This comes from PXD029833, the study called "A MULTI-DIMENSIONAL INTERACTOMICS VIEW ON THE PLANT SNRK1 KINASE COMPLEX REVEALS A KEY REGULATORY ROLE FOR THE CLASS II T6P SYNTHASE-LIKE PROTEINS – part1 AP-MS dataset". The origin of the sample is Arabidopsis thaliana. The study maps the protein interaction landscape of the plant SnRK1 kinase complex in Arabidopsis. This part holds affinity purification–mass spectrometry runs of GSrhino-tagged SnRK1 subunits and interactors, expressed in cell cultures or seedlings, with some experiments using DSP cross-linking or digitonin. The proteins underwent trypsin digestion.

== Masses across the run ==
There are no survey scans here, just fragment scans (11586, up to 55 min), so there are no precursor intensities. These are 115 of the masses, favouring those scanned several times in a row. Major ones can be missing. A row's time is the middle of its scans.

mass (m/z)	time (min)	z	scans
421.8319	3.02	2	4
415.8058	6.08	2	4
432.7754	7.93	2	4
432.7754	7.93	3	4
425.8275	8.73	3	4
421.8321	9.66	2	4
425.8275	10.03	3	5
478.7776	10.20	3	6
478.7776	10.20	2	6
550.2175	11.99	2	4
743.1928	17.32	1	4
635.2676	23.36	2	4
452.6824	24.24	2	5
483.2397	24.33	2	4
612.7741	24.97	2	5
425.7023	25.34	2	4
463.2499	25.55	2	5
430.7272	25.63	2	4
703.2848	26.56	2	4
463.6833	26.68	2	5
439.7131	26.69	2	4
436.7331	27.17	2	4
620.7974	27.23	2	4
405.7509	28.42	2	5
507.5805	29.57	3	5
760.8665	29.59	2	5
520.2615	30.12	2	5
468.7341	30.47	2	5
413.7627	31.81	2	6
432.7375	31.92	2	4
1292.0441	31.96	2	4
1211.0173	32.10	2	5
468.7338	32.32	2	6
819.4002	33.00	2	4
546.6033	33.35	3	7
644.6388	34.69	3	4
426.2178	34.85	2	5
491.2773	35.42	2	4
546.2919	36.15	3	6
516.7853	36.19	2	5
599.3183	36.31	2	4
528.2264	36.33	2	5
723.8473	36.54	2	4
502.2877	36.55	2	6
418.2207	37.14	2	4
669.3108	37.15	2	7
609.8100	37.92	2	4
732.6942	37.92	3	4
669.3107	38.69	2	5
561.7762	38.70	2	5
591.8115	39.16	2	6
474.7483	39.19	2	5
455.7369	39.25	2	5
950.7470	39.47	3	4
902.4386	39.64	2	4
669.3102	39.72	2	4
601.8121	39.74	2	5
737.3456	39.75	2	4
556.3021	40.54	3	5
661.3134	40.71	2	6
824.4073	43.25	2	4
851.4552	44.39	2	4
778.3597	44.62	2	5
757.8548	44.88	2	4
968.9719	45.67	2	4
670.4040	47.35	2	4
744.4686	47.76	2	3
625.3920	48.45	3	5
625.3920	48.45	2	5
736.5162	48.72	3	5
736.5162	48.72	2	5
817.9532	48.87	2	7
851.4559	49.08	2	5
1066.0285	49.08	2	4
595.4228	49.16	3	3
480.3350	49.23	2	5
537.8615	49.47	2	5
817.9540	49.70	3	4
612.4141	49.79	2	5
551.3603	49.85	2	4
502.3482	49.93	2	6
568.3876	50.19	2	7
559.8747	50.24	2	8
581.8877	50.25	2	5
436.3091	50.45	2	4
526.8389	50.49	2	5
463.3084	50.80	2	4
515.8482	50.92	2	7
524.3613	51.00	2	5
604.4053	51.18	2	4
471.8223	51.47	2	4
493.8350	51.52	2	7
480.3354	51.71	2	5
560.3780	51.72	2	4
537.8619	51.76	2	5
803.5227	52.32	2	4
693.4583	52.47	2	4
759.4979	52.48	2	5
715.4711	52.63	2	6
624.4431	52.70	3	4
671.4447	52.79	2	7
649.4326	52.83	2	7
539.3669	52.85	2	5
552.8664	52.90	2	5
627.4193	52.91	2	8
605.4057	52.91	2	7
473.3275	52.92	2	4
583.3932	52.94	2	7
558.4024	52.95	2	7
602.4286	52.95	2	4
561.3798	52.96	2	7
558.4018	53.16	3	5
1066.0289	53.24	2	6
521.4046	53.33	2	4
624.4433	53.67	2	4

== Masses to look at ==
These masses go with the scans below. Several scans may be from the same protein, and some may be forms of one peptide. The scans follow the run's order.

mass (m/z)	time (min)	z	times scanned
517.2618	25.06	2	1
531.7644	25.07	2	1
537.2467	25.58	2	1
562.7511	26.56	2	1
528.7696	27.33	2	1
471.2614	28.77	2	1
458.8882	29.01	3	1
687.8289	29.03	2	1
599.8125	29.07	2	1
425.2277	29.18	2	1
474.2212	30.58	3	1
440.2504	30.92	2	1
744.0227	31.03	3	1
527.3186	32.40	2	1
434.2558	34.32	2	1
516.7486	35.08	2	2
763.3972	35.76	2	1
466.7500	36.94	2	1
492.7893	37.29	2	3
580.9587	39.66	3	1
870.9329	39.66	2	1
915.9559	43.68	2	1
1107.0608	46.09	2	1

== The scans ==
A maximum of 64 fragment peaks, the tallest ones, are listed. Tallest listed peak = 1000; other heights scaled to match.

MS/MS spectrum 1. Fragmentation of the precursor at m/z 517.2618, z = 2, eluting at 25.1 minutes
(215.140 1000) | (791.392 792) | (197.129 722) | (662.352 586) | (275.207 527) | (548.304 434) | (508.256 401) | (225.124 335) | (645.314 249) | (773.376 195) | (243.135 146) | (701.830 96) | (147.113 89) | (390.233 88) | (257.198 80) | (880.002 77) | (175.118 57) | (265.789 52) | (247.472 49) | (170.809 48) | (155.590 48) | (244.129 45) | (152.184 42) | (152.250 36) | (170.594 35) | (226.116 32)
Annotation: y1 147.113, a2 215.140, b2-H2O 225.124, b2 243.135, internal-DK 244.129, y2-H2O 257.198, y2 275.207, y3 390.233, parent-H2O^2 508.256, y5 548.304, y6-NH3 645.314, y6 662.352, y7-H2O 773.376, y7 791.392
Top candidate: ELENGTDKK
How sure: 0.99

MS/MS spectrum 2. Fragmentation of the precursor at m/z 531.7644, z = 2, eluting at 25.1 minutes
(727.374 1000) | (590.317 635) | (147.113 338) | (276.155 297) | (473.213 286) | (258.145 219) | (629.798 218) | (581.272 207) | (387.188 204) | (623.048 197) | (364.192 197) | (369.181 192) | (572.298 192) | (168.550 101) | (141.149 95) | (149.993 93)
Annotation: y1 147.113, y2-H2O 258.145, y2 276.155, y6^2 364.192, y3-H2O 387.188, b4 473.213, y5-H2O 572.298, y5 590.317, y6 727.374
Top candidate: STFHGKEEK
How sure: 0.99

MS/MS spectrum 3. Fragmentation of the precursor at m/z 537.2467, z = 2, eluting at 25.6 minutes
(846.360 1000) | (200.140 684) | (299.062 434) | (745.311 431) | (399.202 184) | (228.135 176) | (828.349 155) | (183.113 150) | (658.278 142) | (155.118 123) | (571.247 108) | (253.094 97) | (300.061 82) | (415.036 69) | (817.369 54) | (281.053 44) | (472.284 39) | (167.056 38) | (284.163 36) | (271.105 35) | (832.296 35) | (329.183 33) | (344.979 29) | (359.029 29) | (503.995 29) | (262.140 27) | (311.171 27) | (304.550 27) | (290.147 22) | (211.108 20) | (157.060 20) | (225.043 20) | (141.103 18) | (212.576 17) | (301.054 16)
Annotation: a2 200.140, b2-NH3 211.108, b2 228.135, internal-DH 253.094, y2 262.140, b3-H2O 311.171, b3 329.183, y3 399.202, y5 571.247, y6 658.278, y7 745.311, y8-H2O 828.349, y8 846.360
Top candidate: NLTSSGDHDK
How sure: 0.99

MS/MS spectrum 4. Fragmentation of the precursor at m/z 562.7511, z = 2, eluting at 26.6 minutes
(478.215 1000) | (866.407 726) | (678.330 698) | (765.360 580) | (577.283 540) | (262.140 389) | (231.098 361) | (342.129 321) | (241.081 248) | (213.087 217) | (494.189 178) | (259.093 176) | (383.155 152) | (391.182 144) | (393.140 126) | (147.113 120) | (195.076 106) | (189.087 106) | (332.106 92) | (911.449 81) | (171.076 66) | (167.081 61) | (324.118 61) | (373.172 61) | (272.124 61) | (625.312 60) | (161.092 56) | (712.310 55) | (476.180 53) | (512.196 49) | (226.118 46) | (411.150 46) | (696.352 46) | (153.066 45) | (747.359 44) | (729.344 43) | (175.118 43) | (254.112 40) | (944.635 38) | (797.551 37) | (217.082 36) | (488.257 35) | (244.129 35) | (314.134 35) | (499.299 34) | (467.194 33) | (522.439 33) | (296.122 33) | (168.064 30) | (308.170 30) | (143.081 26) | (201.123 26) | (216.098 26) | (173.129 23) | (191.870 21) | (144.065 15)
Annotation: y1 147.113, internal-TS-CO 161.092, internal-TS-H2O 171.076, internal-TV-CO 173.129, internal-TS 189.087, internal-TV 201.123, internal-SE 217.082, a2 231.098, b2-H2O 241.081, y2-H2O 244.129, b2 259.093, y2 262.140, internal-SED 332.106, b3-H2O 342.129, y3-H2O 373.172, y3 391.182, y4 478.215, y5 577.283, y6 678.330, y7-H2O 747.359, y7 765.360, y8 866.407
Top candidate: EETSTVSEDK
How sure: 0.99

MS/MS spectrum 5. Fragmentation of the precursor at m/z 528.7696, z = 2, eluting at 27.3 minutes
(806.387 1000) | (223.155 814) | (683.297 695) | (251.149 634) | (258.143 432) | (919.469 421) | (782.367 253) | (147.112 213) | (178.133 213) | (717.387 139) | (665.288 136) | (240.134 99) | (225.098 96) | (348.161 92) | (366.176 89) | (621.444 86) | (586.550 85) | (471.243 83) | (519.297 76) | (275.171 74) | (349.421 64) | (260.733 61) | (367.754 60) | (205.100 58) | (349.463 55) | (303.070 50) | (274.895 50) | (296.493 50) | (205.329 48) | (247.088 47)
Annotation: y1 147.112, a2 223.155, b2 251.149, y2-NH3 258.143, y2 275.171, b3-H2O 348.161, b3 366.176, b6-H2O 665.288, b6 683.297, b7 782.367, y7 806.387, y8 919.469
Top candidate: HIDSTEVQK
How sure: 0.99

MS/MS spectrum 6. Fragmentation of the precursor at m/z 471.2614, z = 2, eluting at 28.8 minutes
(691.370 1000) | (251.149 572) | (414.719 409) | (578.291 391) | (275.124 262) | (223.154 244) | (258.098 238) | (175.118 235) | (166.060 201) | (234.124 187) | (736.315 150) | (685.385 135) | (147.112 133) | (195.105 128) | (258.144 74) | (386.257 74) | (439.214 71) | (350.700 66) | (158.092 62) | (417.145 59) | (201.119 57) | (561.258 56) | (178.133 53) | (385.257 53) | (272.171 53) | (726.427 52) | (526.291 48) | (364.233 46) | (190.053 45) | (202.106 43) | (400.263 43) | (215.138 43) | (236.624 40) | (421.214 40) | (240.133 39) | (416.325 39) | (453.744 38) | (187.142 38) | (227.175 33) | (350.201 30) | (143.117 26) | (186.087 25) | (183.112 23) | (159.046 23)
Annotation: y1-NH3 158.092, y1 175.118, a2 223.154, b2 251.149, b3 364.233, y7^2 414.719, y5-NH3 561.258, y5 578.291, y6 691.370
Top candidate: LHIQSSTR
How sure: 0.70
Close rivals: something unlisted (0.30)

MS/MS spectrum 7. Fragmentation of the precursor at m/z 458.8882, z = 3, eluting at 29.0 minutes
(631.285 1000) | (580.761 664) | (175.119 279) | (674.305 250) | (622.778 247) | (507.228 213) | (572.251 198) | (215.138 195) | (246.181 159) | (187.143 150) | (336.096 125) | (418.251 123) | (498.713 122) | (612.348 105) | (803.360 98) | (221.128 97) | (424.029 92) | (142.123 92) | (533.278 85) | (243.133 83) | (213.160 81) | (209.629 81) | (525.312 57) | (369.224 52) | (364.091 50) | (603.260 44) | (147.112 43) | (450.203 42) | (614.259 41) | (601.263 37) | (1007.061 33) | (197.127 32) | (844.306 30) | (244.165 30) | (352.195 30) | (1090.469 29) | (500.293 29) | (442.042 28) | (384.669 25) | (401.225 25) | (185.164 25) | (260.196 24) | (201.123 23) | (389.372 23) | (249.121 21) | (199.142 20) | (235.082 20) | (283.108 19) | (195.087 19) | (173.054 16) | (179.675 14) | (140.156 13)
Annotation: y1 175.119, a2 187.143, b2-H2O 197.127, y3^2 209.629, b2 215.138, internal-TF-CO 221.128, internal-TF 249.121, y6-NH3^2 384.669, y3-NH3 401.225, y3 418.251, y7^2 450.203, y8-NH3^2 498.713, y8^2 507.228, y4 533.278, y9-NH3^2 572.251, y9^2 580.761, y10-NH3^2 622.778, y10^2 631.285
Top candidate: ITFNNHDDSRR
How sure: 0.99

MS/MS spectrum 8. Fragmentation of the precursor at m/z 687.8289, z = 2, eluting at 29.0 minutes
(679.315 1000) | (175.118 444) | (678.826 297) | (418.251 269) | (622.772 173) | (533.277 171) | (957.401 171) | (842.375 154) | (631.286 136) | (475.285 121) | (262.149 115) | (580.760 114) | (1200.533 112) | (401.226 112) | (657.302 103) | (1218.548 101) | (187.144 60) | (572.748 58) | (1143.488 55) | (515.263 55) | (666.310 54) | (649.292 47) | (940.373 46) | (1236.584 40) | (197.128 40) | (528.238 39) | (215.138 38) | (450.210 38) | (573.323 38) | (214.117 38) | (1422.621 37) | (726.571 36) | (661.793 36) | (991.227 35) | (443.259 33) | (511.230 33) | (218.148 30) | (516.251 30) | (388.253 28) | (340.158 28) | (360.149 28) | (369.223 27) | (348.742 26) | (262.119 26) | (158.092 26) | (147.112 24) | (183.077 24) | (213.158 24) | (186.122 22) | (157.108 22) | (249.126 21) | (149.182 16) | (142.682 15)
The same neutral mass as scan 7, in a different charge state and at about the same time. Shared peaks include scan 7's b2, y1, y3, y4, y7^2, y9^2 and y10^2.
Annotation: y1-H2O 157.108, y1-NH3 158.092, y1 175.118, a2 187.144, b2-H2O 197.128, b2 215.138, internal-FN 262.119, y3-NH3 401.226, y3 418.251, y7^2 450.210, y4-H2O 515.263, y4-NH3 516.251, y4 533.277, y9^2 580.760, y10-NH3^2 622.772, y10^2 631.286, parent-H2O^2 678.826, parent-NH3^2 679.315, b7 842.375, b8-NH3 940.373, b8 957.401, y9-NH3 1143.488, b10 1200.533
Top candidate: ITFNNHDDSRR
How sure: 0.98

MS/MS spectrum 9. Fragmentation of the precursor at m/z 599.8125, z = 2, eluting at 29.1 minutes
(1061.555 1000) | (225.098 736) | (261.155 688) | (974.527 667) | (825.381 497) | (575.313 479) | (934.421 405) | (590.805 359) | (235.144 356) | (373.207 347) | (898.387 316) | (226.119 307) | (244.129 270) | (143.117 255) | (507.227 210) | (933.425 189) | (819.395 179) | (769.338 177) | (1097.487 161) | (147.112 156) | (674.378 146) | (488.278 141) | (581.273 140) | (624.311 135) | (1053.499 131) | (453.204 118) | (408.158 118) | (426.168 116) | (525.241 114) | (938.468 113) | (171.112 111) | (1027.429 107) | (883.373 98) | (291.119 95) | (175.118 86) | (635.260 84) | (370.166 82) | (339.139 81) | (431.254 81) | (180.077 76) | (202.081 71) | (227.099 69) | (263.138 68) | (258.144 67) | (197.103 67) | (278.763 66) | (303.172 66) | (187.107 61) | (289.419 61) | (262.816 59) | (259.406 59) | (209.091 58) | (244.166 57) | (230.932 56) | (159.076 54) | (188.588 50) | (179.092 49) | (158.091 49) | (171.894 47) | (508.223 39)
Annotation: internal-GI-CO 143.117, y1 147.112, internal-GI 171.112, internal-SV 187.107, a2 197.103, internal-SN 202.081, b2 225.098, y2-NH3 244.129, y2 261.155, b3 339.139, internal-SVVS 373.207, b4-H2O 408.158, b4 426.168, y4 431.254, y5 488.278, b5-H2O 507.227, b5-NH3 508.223, b5 525.241, y6 575.313, parent-H2O^2 590.805, b6 624.311, y7 674.378, b9 825.381, b10 938.468, y10 974.527, y11 1061.555
Top candidate: HSNSVVSGGINK
How sure: 0.99

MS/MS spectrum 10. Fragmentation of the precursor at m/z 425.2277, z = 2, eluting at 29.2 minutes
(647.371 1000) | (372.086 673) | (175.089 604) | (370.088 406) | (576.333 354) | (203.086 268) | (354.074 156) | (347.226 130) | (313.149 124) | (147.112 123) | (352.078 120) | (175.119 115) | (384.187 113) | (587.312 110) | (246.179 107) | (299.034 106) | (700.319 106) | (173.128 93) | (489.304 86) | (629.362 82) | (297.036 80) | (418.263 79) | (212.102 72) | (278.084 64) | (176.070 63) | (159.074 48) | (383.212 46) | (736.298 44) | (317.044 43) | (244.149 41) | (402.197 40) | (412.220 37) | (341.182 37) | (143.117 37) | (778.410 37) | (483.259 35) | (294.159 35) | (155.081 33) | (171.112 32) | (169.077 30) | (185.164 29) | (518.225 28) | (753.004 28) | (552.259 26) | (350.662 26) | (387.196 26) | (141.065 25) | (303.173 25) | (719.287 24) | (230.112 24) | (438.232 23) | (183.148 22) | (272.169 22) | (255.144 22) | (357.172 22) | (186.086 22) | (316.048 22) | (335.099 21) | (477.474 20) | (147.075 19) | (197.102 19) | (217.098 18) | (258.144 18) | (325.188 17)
Annotation: internal-AS-H2O 141.065, y1 147.112, internal-AS 159.074, a2 175.089, b2 203.086, internal-ASA-H2O 212.102, internal-ASA 230.112, y2 246.179, y3 347.226, y4 418.263, y5 489.304, y6 576.333, y7-H2O 629.362, y7 647.371, y8 778.410
Top candidate: AMASAATVK
How sure: 0.99

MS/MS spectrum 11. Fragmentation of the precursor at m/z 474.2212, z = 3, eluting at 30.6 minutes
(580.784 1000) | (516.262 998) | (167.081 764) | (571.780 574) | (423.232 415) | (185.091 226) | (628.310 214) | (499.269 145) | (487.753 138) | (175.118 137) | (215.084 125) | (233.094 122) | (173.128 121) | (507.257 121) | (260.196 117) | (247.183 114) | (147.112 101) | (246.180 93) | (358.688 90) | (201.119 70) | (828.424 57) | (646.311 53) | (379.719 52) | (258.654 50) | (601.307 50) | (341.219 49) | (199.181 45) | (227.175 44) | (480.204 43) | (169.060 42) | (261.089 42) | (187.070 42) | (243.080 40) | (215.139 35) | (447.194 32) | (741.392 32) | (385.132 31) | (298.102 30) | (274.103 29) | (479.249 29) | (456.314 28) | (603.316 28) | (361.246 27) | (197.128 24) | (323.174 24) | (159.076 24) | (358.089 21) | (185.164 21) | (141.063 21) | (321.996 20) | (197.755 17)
Annotation: internal-EG-CO 159.076, internal-EG-H2O 169.060, y1 175.118, internal-EG 187.070, a2 233.094, b2-H2O 243.080, y4^2 258.654, b2 261.089, internal-GES 274.103, y5^2 323.174, y6^2 379.719, y7^2 423.232, y8^2 487.753, y4-NH3 499.269, y9-H2O^2 507.257, y9^2 516.262, y10-H2O^2 571.780, y10^2 580.784, y5-NH3 628.310, y11^2 646.311, y6-NH3 741.392, y7-NH3 828.424
Top candidate: EMEGESLEANRR
How sure: 0.99

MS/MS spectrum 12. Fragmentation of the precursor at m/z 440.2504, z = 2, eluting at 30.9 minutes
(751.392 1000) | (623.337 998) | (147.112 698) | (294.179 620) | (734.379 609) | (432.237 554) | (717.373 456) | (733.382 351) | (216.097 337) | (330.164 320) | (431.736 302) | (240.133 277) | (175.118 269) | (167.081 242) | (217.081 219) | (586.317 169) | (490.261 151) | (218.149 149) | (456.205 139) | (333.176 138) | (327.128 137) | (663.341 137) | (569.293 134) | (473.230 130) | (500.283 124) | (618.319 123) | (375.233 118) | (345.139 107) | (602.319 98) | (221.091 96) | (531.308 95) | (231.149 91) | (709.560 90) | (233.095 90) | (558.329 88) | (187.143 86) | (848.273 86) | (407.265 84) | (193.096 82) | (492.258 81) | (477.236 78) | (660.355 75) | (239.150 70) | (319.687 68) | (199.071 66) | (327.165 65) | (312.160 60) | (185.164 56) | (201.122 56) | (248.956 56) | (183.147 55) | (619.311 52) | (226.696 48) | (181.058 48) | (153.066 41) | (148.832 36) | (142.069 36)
Annotation: y1 147.112, internal-SE-H2O 199.071, internal-QS 216.097, internal-SE 217.081, b2-H2O 239.150, b2-NH3 240.133, y2 294.179, internal-QSE-H2O 327.128, b3-NH3 327.165, internal-SEL 330.164, internal-QSE 345.139, y3 407.265, parent-NH3^2 431.736, b4-NH3 456.205, b4 473.230, b5-NH3 569.293, b5 586.317, y5 623.337, b6 733.382, y6 751.392
Top candidate: KQSELFK
How sure: 0.98

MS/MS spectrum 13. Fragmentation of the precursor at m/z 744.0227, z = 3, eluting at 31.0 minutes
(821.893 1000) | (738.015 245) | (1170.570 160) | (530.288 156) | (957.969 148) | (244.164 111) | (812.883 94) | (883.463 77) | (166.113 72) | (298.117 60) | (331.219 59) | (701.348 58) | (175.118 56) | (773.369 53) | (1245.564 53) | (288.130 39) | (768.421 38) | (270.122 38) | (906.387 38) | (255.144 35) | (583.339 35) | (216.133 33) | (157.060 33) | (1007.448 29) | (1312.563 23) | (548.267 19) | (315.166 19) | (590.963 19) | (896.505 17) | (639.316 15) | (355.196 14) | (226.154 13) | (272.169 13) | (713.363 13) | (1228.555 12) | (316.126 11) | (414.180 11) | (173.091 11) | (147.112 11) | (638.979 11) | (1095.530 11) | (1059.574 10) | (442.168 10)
Annotation: y2^2 166.113, y1 175.118, internal-SK 216.133, internal-KP 226.154, a2 288.130, b2-H2O 298.117, b2 316.126, y2 331.219, b4-H2O 442.168, y20^3 638.979, y20^3 M+1 639.316, y14^2 701.348, parent-H2O^3 738.015, y16^2 773.369, y17-H2O^2 812.883, y17^2 821.893, y20^2 957.969
Top candidate: EWGSKPGSGGAASGQNEAIDRR
How sure: 0.90

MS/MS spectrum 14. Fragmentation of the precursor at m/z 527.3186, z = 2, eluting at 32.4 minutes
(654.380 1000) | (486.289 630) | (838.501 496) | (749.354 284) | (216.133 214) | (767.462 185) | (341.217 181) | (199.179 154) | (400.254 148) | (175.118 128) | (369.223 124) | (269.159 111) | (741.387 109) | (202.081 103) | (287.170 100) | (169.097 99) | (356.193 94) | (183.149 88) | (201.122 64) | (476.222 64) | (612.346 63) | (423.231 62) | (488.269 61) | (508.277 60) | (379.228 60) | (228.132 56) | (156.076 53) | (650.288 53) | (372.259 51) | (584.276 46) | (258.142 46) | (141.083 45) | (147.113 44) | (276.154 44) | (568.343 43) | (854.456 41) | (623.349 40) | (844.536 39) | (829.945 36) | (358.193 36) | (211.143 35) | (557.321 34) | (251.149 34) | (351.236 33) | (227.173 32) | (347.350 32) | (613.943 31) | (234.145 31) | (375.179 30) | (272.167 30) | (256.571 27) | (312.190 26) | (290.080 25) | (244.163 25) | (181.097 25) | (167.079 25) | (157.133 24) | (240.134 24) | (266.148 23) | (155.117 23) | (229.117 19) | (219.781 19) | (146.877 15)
Annotation: y1 147.113, internal-PA 169.097, internal-LP-CO 183.149, internal-LP 211.143, b2 216.133, internal-PAP 266.148, b3-H2O 269.159, b3 287.170, a4 372.259, b4 400.254, y4 486.289, internal-PAPEL 508.277, y5 557.321, b6 568.343, y6 654.380, y7 767.462, y8 838.501
Top candidate: KSALPAPELK
How sure: 0.90

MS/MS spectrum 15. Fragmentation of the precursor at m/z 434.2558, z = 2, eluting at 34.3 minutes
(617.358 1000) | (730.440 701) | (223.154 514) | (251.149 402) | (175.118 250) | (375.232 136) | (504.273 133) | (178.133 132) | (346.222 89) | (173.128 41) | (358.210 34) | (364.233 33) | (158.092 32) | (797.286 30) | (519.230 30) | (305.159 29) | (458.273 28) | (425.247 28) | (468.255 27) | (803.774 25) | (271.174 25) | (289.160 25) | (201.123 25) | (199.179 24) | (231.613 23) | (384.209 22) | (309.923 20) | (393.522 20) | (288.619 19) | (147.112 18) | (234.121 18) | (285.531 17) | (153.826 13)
Annotation: y1-NH3 158.092, internal-TV-CO 173.128, y1 175.118, internal-TV 201.123, a2 223.154, b2 251.149, b3-H2O 346.222, y3-NH3 358.210, b3 364.233, y3 375.232, parent-H2O^2 425.247, y4 504.273, y5 617.358, y6 730.440
Top candidate: HLIETVR
How sure: 0.99

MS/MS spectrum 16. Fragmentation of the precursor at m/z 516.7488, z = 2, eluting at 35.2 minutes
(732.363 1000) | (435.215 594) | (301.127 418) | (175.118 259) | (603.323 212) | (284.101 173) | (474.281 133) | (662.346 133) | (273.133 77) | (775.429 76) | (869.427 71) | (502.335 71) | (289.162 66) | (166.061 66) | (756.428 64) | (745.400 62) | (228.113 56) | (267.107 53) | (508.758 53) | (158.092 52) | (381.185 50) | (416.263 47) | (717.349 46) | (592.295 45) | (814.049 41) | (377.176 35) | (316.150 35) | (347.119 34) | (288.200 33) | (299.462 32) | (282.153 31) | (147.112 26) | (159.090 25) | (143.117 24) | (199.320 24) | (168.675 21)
Annotation: y1-NH3 158.092, W immonium 159.090, y1 175.118, internal-HE 267.107, a2 273.133, y2 288.200, b2 301.127, y6^2 435.215, y3 474.281, y4 603.323, y5 732.363, y6 869.427
Top candidate: YHEEWIR
How sure: 0.99

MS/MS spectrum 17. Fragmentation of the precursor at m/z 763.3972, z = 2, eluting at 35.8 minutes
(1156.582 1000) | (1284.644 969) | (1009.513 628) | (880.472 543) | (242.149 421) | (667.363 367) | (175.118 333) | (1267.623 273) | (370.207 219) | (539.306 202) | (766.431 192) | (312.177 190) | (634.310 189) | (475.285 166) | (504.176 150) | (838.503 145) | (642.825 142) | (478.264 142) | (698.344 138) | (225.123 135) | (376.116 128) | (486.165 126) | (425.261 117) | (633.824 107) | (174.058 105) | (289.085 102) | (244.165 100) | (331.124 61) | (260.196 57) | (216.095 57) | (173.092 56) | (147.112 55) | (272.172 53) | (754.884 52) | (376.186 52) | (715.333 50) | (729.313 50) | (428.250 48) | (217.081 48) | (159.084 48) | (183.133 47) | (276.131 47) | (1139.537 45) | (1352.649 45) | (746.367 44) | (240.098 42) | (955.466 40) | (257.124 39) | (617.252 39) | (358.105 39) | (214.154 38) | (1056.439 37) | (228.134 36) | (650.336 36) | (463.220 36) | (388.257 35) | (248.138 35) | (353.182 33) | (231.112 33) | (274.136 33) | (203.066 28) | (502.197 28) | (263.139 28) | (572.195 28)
Annotation: y1 175.118, a2 214.154, b2-NH3 225.123, internal-VQ 228.134, b2 242.149, internal-QF-CO 248.138, internal-QQ 257.124, internal-QF 276.131, y2 312.177, b3-NH3 353.182, b3 370.207, y3 425.261, y4 539.306, y10-H2O^2 633.824, y10-NH3^2 634.310, y10^2 642.825, y5-NH3 650.336, y5 667.363, y11-NH3^2 698.344, parent-NH3^2 754.884, y6 766.431, y7 880.472, y8 1009.513, y9 1156.582, y10-NH3 1267.623, y10 1284.644
Top candidate: LQQFENVQNLHR
How sure: 0.99

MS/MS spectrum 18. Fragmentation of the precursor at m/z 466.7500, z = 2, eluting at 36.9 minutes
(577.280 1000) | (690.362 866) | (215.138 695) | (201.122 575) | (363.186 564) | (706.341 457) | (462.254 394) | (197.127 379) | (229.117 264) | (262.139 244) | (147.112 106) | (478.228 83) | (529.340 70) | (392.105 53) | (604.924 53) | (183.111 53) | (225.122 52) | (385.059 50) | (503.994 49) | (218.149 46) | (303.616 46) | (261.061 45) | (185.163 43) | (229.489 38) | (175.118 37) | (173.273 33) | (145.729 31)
Annotation: y1 147.112, internal-VT-H2O 183.111, internal-VT 201.122, a2 215.138, b2-H2O 225.122, internal-LD 229.117, y2 262.139, y3 363.186, y4 462.254, y5 577.280, y6 690.362
Top candidate: EILDVTDK
How sure: 0.99

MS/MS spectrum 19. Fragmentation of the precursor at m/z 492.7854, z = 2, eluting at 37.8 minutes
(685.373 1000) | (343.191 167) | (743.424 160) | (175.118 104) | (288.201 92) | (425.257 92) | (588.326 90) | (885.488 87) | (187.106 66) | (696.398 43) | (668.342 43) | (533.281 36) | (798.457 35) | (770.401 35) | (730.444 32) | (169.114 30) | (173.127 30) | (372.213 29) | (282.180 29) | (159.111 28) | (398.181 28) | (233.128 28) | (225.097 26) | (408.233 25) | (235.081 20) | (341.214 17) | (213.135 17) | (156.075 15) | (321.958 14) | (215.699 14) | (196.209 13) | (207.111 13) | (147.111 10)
Annotation: a2 159.111, y1 175.118, b2 187.106, b3-H2O 282.180, y2 288.201, y5^2 343.191, internal-PYH 398.181, y3-NH3 408.233, y3 425.257, y4 588.326, y5-NH3 668.342, y5 685.373, y6 798.457, y7 885.488
Top candidate: VSIPYHLR
How sure: 0.99

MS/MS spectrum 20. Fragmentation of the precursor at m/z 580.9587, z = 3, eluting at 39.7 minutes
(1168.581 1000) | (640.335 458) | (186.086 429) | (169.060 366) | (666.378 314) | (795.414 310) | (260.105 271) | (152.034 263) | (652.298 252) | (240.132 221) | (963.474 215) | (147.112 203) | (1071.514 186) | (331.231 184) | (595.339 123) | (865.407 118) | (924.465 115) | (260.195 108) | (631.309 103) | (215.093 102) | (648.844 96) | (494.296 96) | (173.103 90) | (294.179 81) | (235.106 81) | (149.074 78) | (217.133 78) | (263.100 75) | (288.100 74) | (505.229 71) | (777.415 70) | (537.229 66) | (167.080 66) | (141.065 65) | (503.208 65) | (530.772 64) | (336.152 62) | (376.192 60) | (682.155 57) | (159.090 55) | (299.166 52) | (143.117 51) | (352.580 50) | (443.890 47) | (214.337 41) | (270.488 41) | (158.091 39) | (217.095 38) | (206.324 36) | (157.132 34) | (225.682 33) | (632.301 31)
Annotation: y1 147.112, a2 158.091, b2-NH3 169.060, b2 186.086, internal-YA 235.106, internal-QM 260.105, y2 260.195, y3 331.231, internal-ATY 336.152, y4 494.296, internal-PFEE 503.208, y5 595.339, y11-NH3^2 640.335, y11^2 648.844, y6 666.378, y7-H2O 777.415, y7 795.414, y8 924.465, y10 1168.581
Top candidate: GQMQKPFEEATYALK
How sure: 0.99

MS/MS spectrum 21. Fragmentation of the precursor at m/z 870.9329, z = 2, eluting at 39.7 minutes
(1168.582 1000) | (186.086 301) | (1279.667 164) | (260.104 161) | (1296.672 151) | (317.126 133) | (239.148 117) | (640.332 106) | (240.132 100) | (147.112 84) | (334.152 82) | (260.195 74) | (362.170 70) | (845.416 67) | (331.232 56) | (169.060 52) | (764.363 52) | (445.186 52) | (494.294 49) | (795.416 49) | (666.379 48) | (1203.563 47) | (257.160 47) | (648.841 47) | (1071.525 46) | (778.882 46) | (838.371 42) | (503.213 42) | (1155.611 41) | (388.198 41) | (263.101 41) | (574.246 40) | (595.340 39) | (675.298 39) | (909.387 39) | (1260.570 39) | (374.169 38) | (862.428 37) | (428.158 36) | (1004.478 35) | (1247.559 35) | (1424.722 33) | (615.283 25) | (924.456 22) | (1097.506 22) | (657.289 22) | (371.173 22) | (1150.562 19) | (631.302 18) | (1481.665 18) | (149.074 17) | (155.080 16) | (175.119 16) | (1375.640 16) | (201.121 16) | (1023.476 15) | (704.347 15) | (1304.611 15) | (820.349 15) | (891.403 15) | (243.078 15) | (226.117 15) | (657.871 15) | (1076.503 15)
Same neutral mass as scan 20, in a different charge state and at about the same time. Shared peaks include scan 20's y3, y4, y5, y6, y7, y8, y10 and y11^2.
Annotation: y1 147.112, b2-NH3 169.060, b2 186.086, internal-QK 257.160, internal-QM 260.104, y2 260.195, b3 317.126, y3 331.232, internal-PFE 374.169, internal-MQK 388.198, b4-NH3 428.158, b4 445.186, y4 494.294, internal-PFEE 503.213, internal-PFEEA 574.246, y5 595.340, b11-H2O^2 615.283, y11-NH3^2 640.332, y11^2 648.841, y6 666.379, internal-PFEEAT 675.298, y12-NH3^2 704.347, y7 795.416, y8 924.456, y9 1071.525, y10-H2O 1150.562, y10 1168.582, b11 1247.559, y11 1296.672, y12 1424.722, b13 1481.665
Top candidate: GQMQKPFEEATYALK
How sure: 0.99

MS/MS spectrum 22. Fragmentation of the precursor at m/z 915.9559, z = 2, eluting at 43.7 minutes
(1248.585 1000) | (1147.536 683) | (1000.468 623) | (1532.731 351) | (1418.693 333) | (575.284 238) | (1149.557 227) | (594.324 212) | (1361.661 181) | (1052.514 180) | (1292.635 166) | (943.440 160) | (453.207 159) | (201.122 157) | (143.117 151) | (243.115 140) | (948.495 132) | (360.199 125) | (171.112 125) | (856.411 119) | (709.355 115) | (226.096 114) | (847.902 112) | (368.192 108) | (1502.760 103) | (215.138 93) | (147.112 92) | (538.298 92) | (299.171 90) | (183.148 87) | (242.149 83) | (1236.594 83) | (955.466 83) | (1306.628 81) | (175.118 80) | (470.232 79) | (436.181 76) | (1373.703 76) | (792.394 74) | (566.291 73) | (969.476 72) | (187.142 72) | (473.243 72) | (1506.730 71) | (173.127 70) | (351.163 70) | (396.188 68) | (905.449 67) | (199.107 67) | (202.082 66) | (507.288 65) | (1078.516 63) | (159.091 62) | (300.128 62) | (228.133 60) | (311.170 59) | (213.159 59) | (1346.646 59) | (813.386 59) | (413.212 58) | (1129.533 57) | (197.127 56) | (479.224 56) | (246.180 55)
Annotation: a2 143.117, y1 147.112, b2 171.112, internal-LT-CO 187.142, internal-LT-H2O 197.127, internal-SN 202.082, internal-LT 215.138, internal-LQ 242.149, y2 246.180, b3 299.171, internal-QNG 300.128, b4-NH3 396.188, b4 413.212, b5-NH3 453.207, b5 470.232, y4 507.288, b6-NH3 566.291, y5 594.324, y6 709.355, y7 856.411, y8 943.440, y9 1000.468, y10-H2O 1129.533, y10 1147.536, y11 1248.585, y12 1361.661, y13 1418.693, y14 1532.731
Top candidate: GLQNGLTFGSFDSNFVK
How sure: 0.99

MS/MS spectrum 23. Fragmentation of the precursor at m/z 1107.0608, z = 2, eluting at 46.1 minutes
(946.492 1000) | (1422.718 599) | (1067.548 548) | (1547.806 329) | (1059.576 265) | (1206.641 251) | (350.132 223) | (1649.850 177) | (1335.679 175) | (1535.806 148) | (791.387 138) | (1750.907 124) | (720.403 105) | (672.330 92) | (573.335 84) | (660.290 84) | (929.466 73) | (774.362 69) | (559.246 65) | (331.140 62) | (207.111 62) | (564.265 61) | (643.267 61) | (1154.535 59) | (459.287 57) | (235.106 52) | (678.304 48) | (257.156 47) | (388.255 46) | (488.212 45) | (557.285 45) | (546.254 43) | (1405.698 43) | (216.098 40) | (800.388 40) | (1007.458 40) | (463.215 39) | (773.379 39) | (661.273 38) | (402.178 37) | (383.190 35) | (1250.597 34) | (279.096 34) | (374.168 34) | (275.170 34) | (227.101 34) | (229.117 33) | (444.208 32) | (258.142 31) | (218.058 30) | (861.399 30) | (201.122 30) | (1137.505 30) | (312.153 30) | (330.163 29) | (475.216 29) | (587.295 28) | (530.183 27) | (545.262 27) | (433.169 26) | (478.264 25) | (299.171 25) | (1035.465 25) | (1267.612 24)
Annotation: internal-LS 201.122, a2 207.111, internal-TN 216.098, internal-PE 227.101, internal-DL 229.117, b2 235.106, y2-NH3 258.142, y2 275.170, internal-YD 279.096, internal-NAL 299.171, internal-DLT-H2O 312.153, internal-DLT 330.163, b3 350.132, internal-PEF 374.168, y3 388.255, internal-DLTN 444.208, y4 459.287, b4 463.215, internal-PEFN 488.212, b5-H2O 546.254, internal-PEFNA 559.246, b5 564.265, y5 573.335, b6-H2O 660.290, b6-NH3 661.273, internal-PEFNAL 672.330, b6 678.304, y6 720.403, b7-H2O 773.379, b7-NH3 774.362, b7 791.387, b8-NH3 861.399, y8-NH3 929.466, y8 946.492, b9 1007.458, y9 1059.576, b10-NH3 1137.505, b10 1154.535, y10 1206.641, b11-NH3 1250.597, b11 1267.612, y11 1335.679, y12-NH3 1405.698, y12 1422.718, y13 1535.806, y14 1649.850, y15 1750.907
Top candidate: AYDLTNLSEFLPEFNALQK
How sure: 0.99

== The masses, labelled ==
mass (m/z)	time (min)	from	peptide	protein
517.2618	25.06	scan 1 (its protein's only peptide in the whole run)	ELENGTDKK	DSS1(I) (rests on one peptide)
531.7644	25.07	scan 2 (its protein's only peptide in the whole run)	STFHGKEEK	Pre-mRNA-processing factor 17 (Q9XIJ3) (rests on one peptide)
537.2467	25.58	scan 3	NLTSSGDHDK	VAC14
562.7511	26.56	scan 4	EETSTVSEDK	GIP1L
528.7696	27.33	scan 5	HIDSTEVQK	At2g05250/F5G3.15 (Q9S7L6)
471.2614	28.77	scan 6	LHIQSSTR (uncertain)	At2g05250/F5G3.15 (Q9S7L6), if the peptide is right
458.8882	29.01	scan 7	ITFNNHDDSRR	EIF(ISO)4E
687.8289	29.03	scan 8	ITFNNHDDSRR	EIF(ISO)4E
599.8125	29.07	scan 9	HSNSVVSGGINK	At2g05250/F5G3.15 (Q9S7L6)
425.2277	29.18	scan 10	AMASAATVK	ELF5
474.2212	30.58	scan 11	EMEGESLEANRR	At1g80270
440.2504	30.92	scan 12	KQSELFK	At1g80270
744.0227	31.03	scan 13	EWGSKPGSGGAASGQNEAIDRR	At2g32600/T26B15.16 (O80897)
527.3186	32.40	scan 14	KSALPAPELK	hypothetical protein (A0A178VZL7)
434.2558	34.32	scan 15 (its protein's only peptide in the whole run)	HLIETVR	Uncharacterized protein (A0A654EFR7) (rests on one peptide)
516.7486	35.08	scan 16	YHEEWIR	MORF8
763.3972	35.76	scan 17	LQQFENVQNLHR	VAC14
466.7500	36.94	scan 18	EILDVTDK	EIF(ISO)4E
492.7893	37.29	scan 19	VSIPYHLR	GIP1L
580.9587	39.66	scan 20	GQMQKPFEEATYALK	PIN1
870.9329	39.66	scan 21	GQMQKPFEEATYALK	PIN1
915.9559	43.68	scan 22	GLQNGLTFGSFDSNFVK	GIP1L
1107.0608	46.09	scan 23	AYDLTNLSEFLPEFNALQK	hypothetical protein (A0A178VZL7)

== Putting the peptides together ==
- Scans 3 and 17: 2 peptides of Protein VAC14 homolog (VAC14, Q9ZU97). These scans cover residues 37-46 and 658-669 of its 743 residues.
- Scans 4, 19 and 22: 3 peptides of GBF-interacting protein 1-like (GIP1L, A4FVR1). These scans cover residues 11-18, 210-226 and 270-279 of its 575 residues.
- Scans 5 and 9: 2 peptides of At2g05250/F5G3.15 (At2g05230, Q9S7L6). These scans cover residues 133-141 and 309-320 of its 706 residues. Scan 6 may belong here too.
- Scans 7, 8 and 18: 2 peptides of Eukaryotic translation initiation factor isoform 4E (EIF(ISO)4E, O04663). These scans cover residues 175-193 of its 198 residues.
- Scans 11 and 12: 2 peptides of Pentatricopeptide repeat-containing protein At1g80270, mitochondrial (At1g80270, Q9C977). These scans cover residues 128-134 and 358-369 of its 596 residues.
- Scans 14 and 23: 2 peptides of hypothetical protein (At2g01640, A0A178VZL7). These scans cover residues 56-83 of its 156 residues.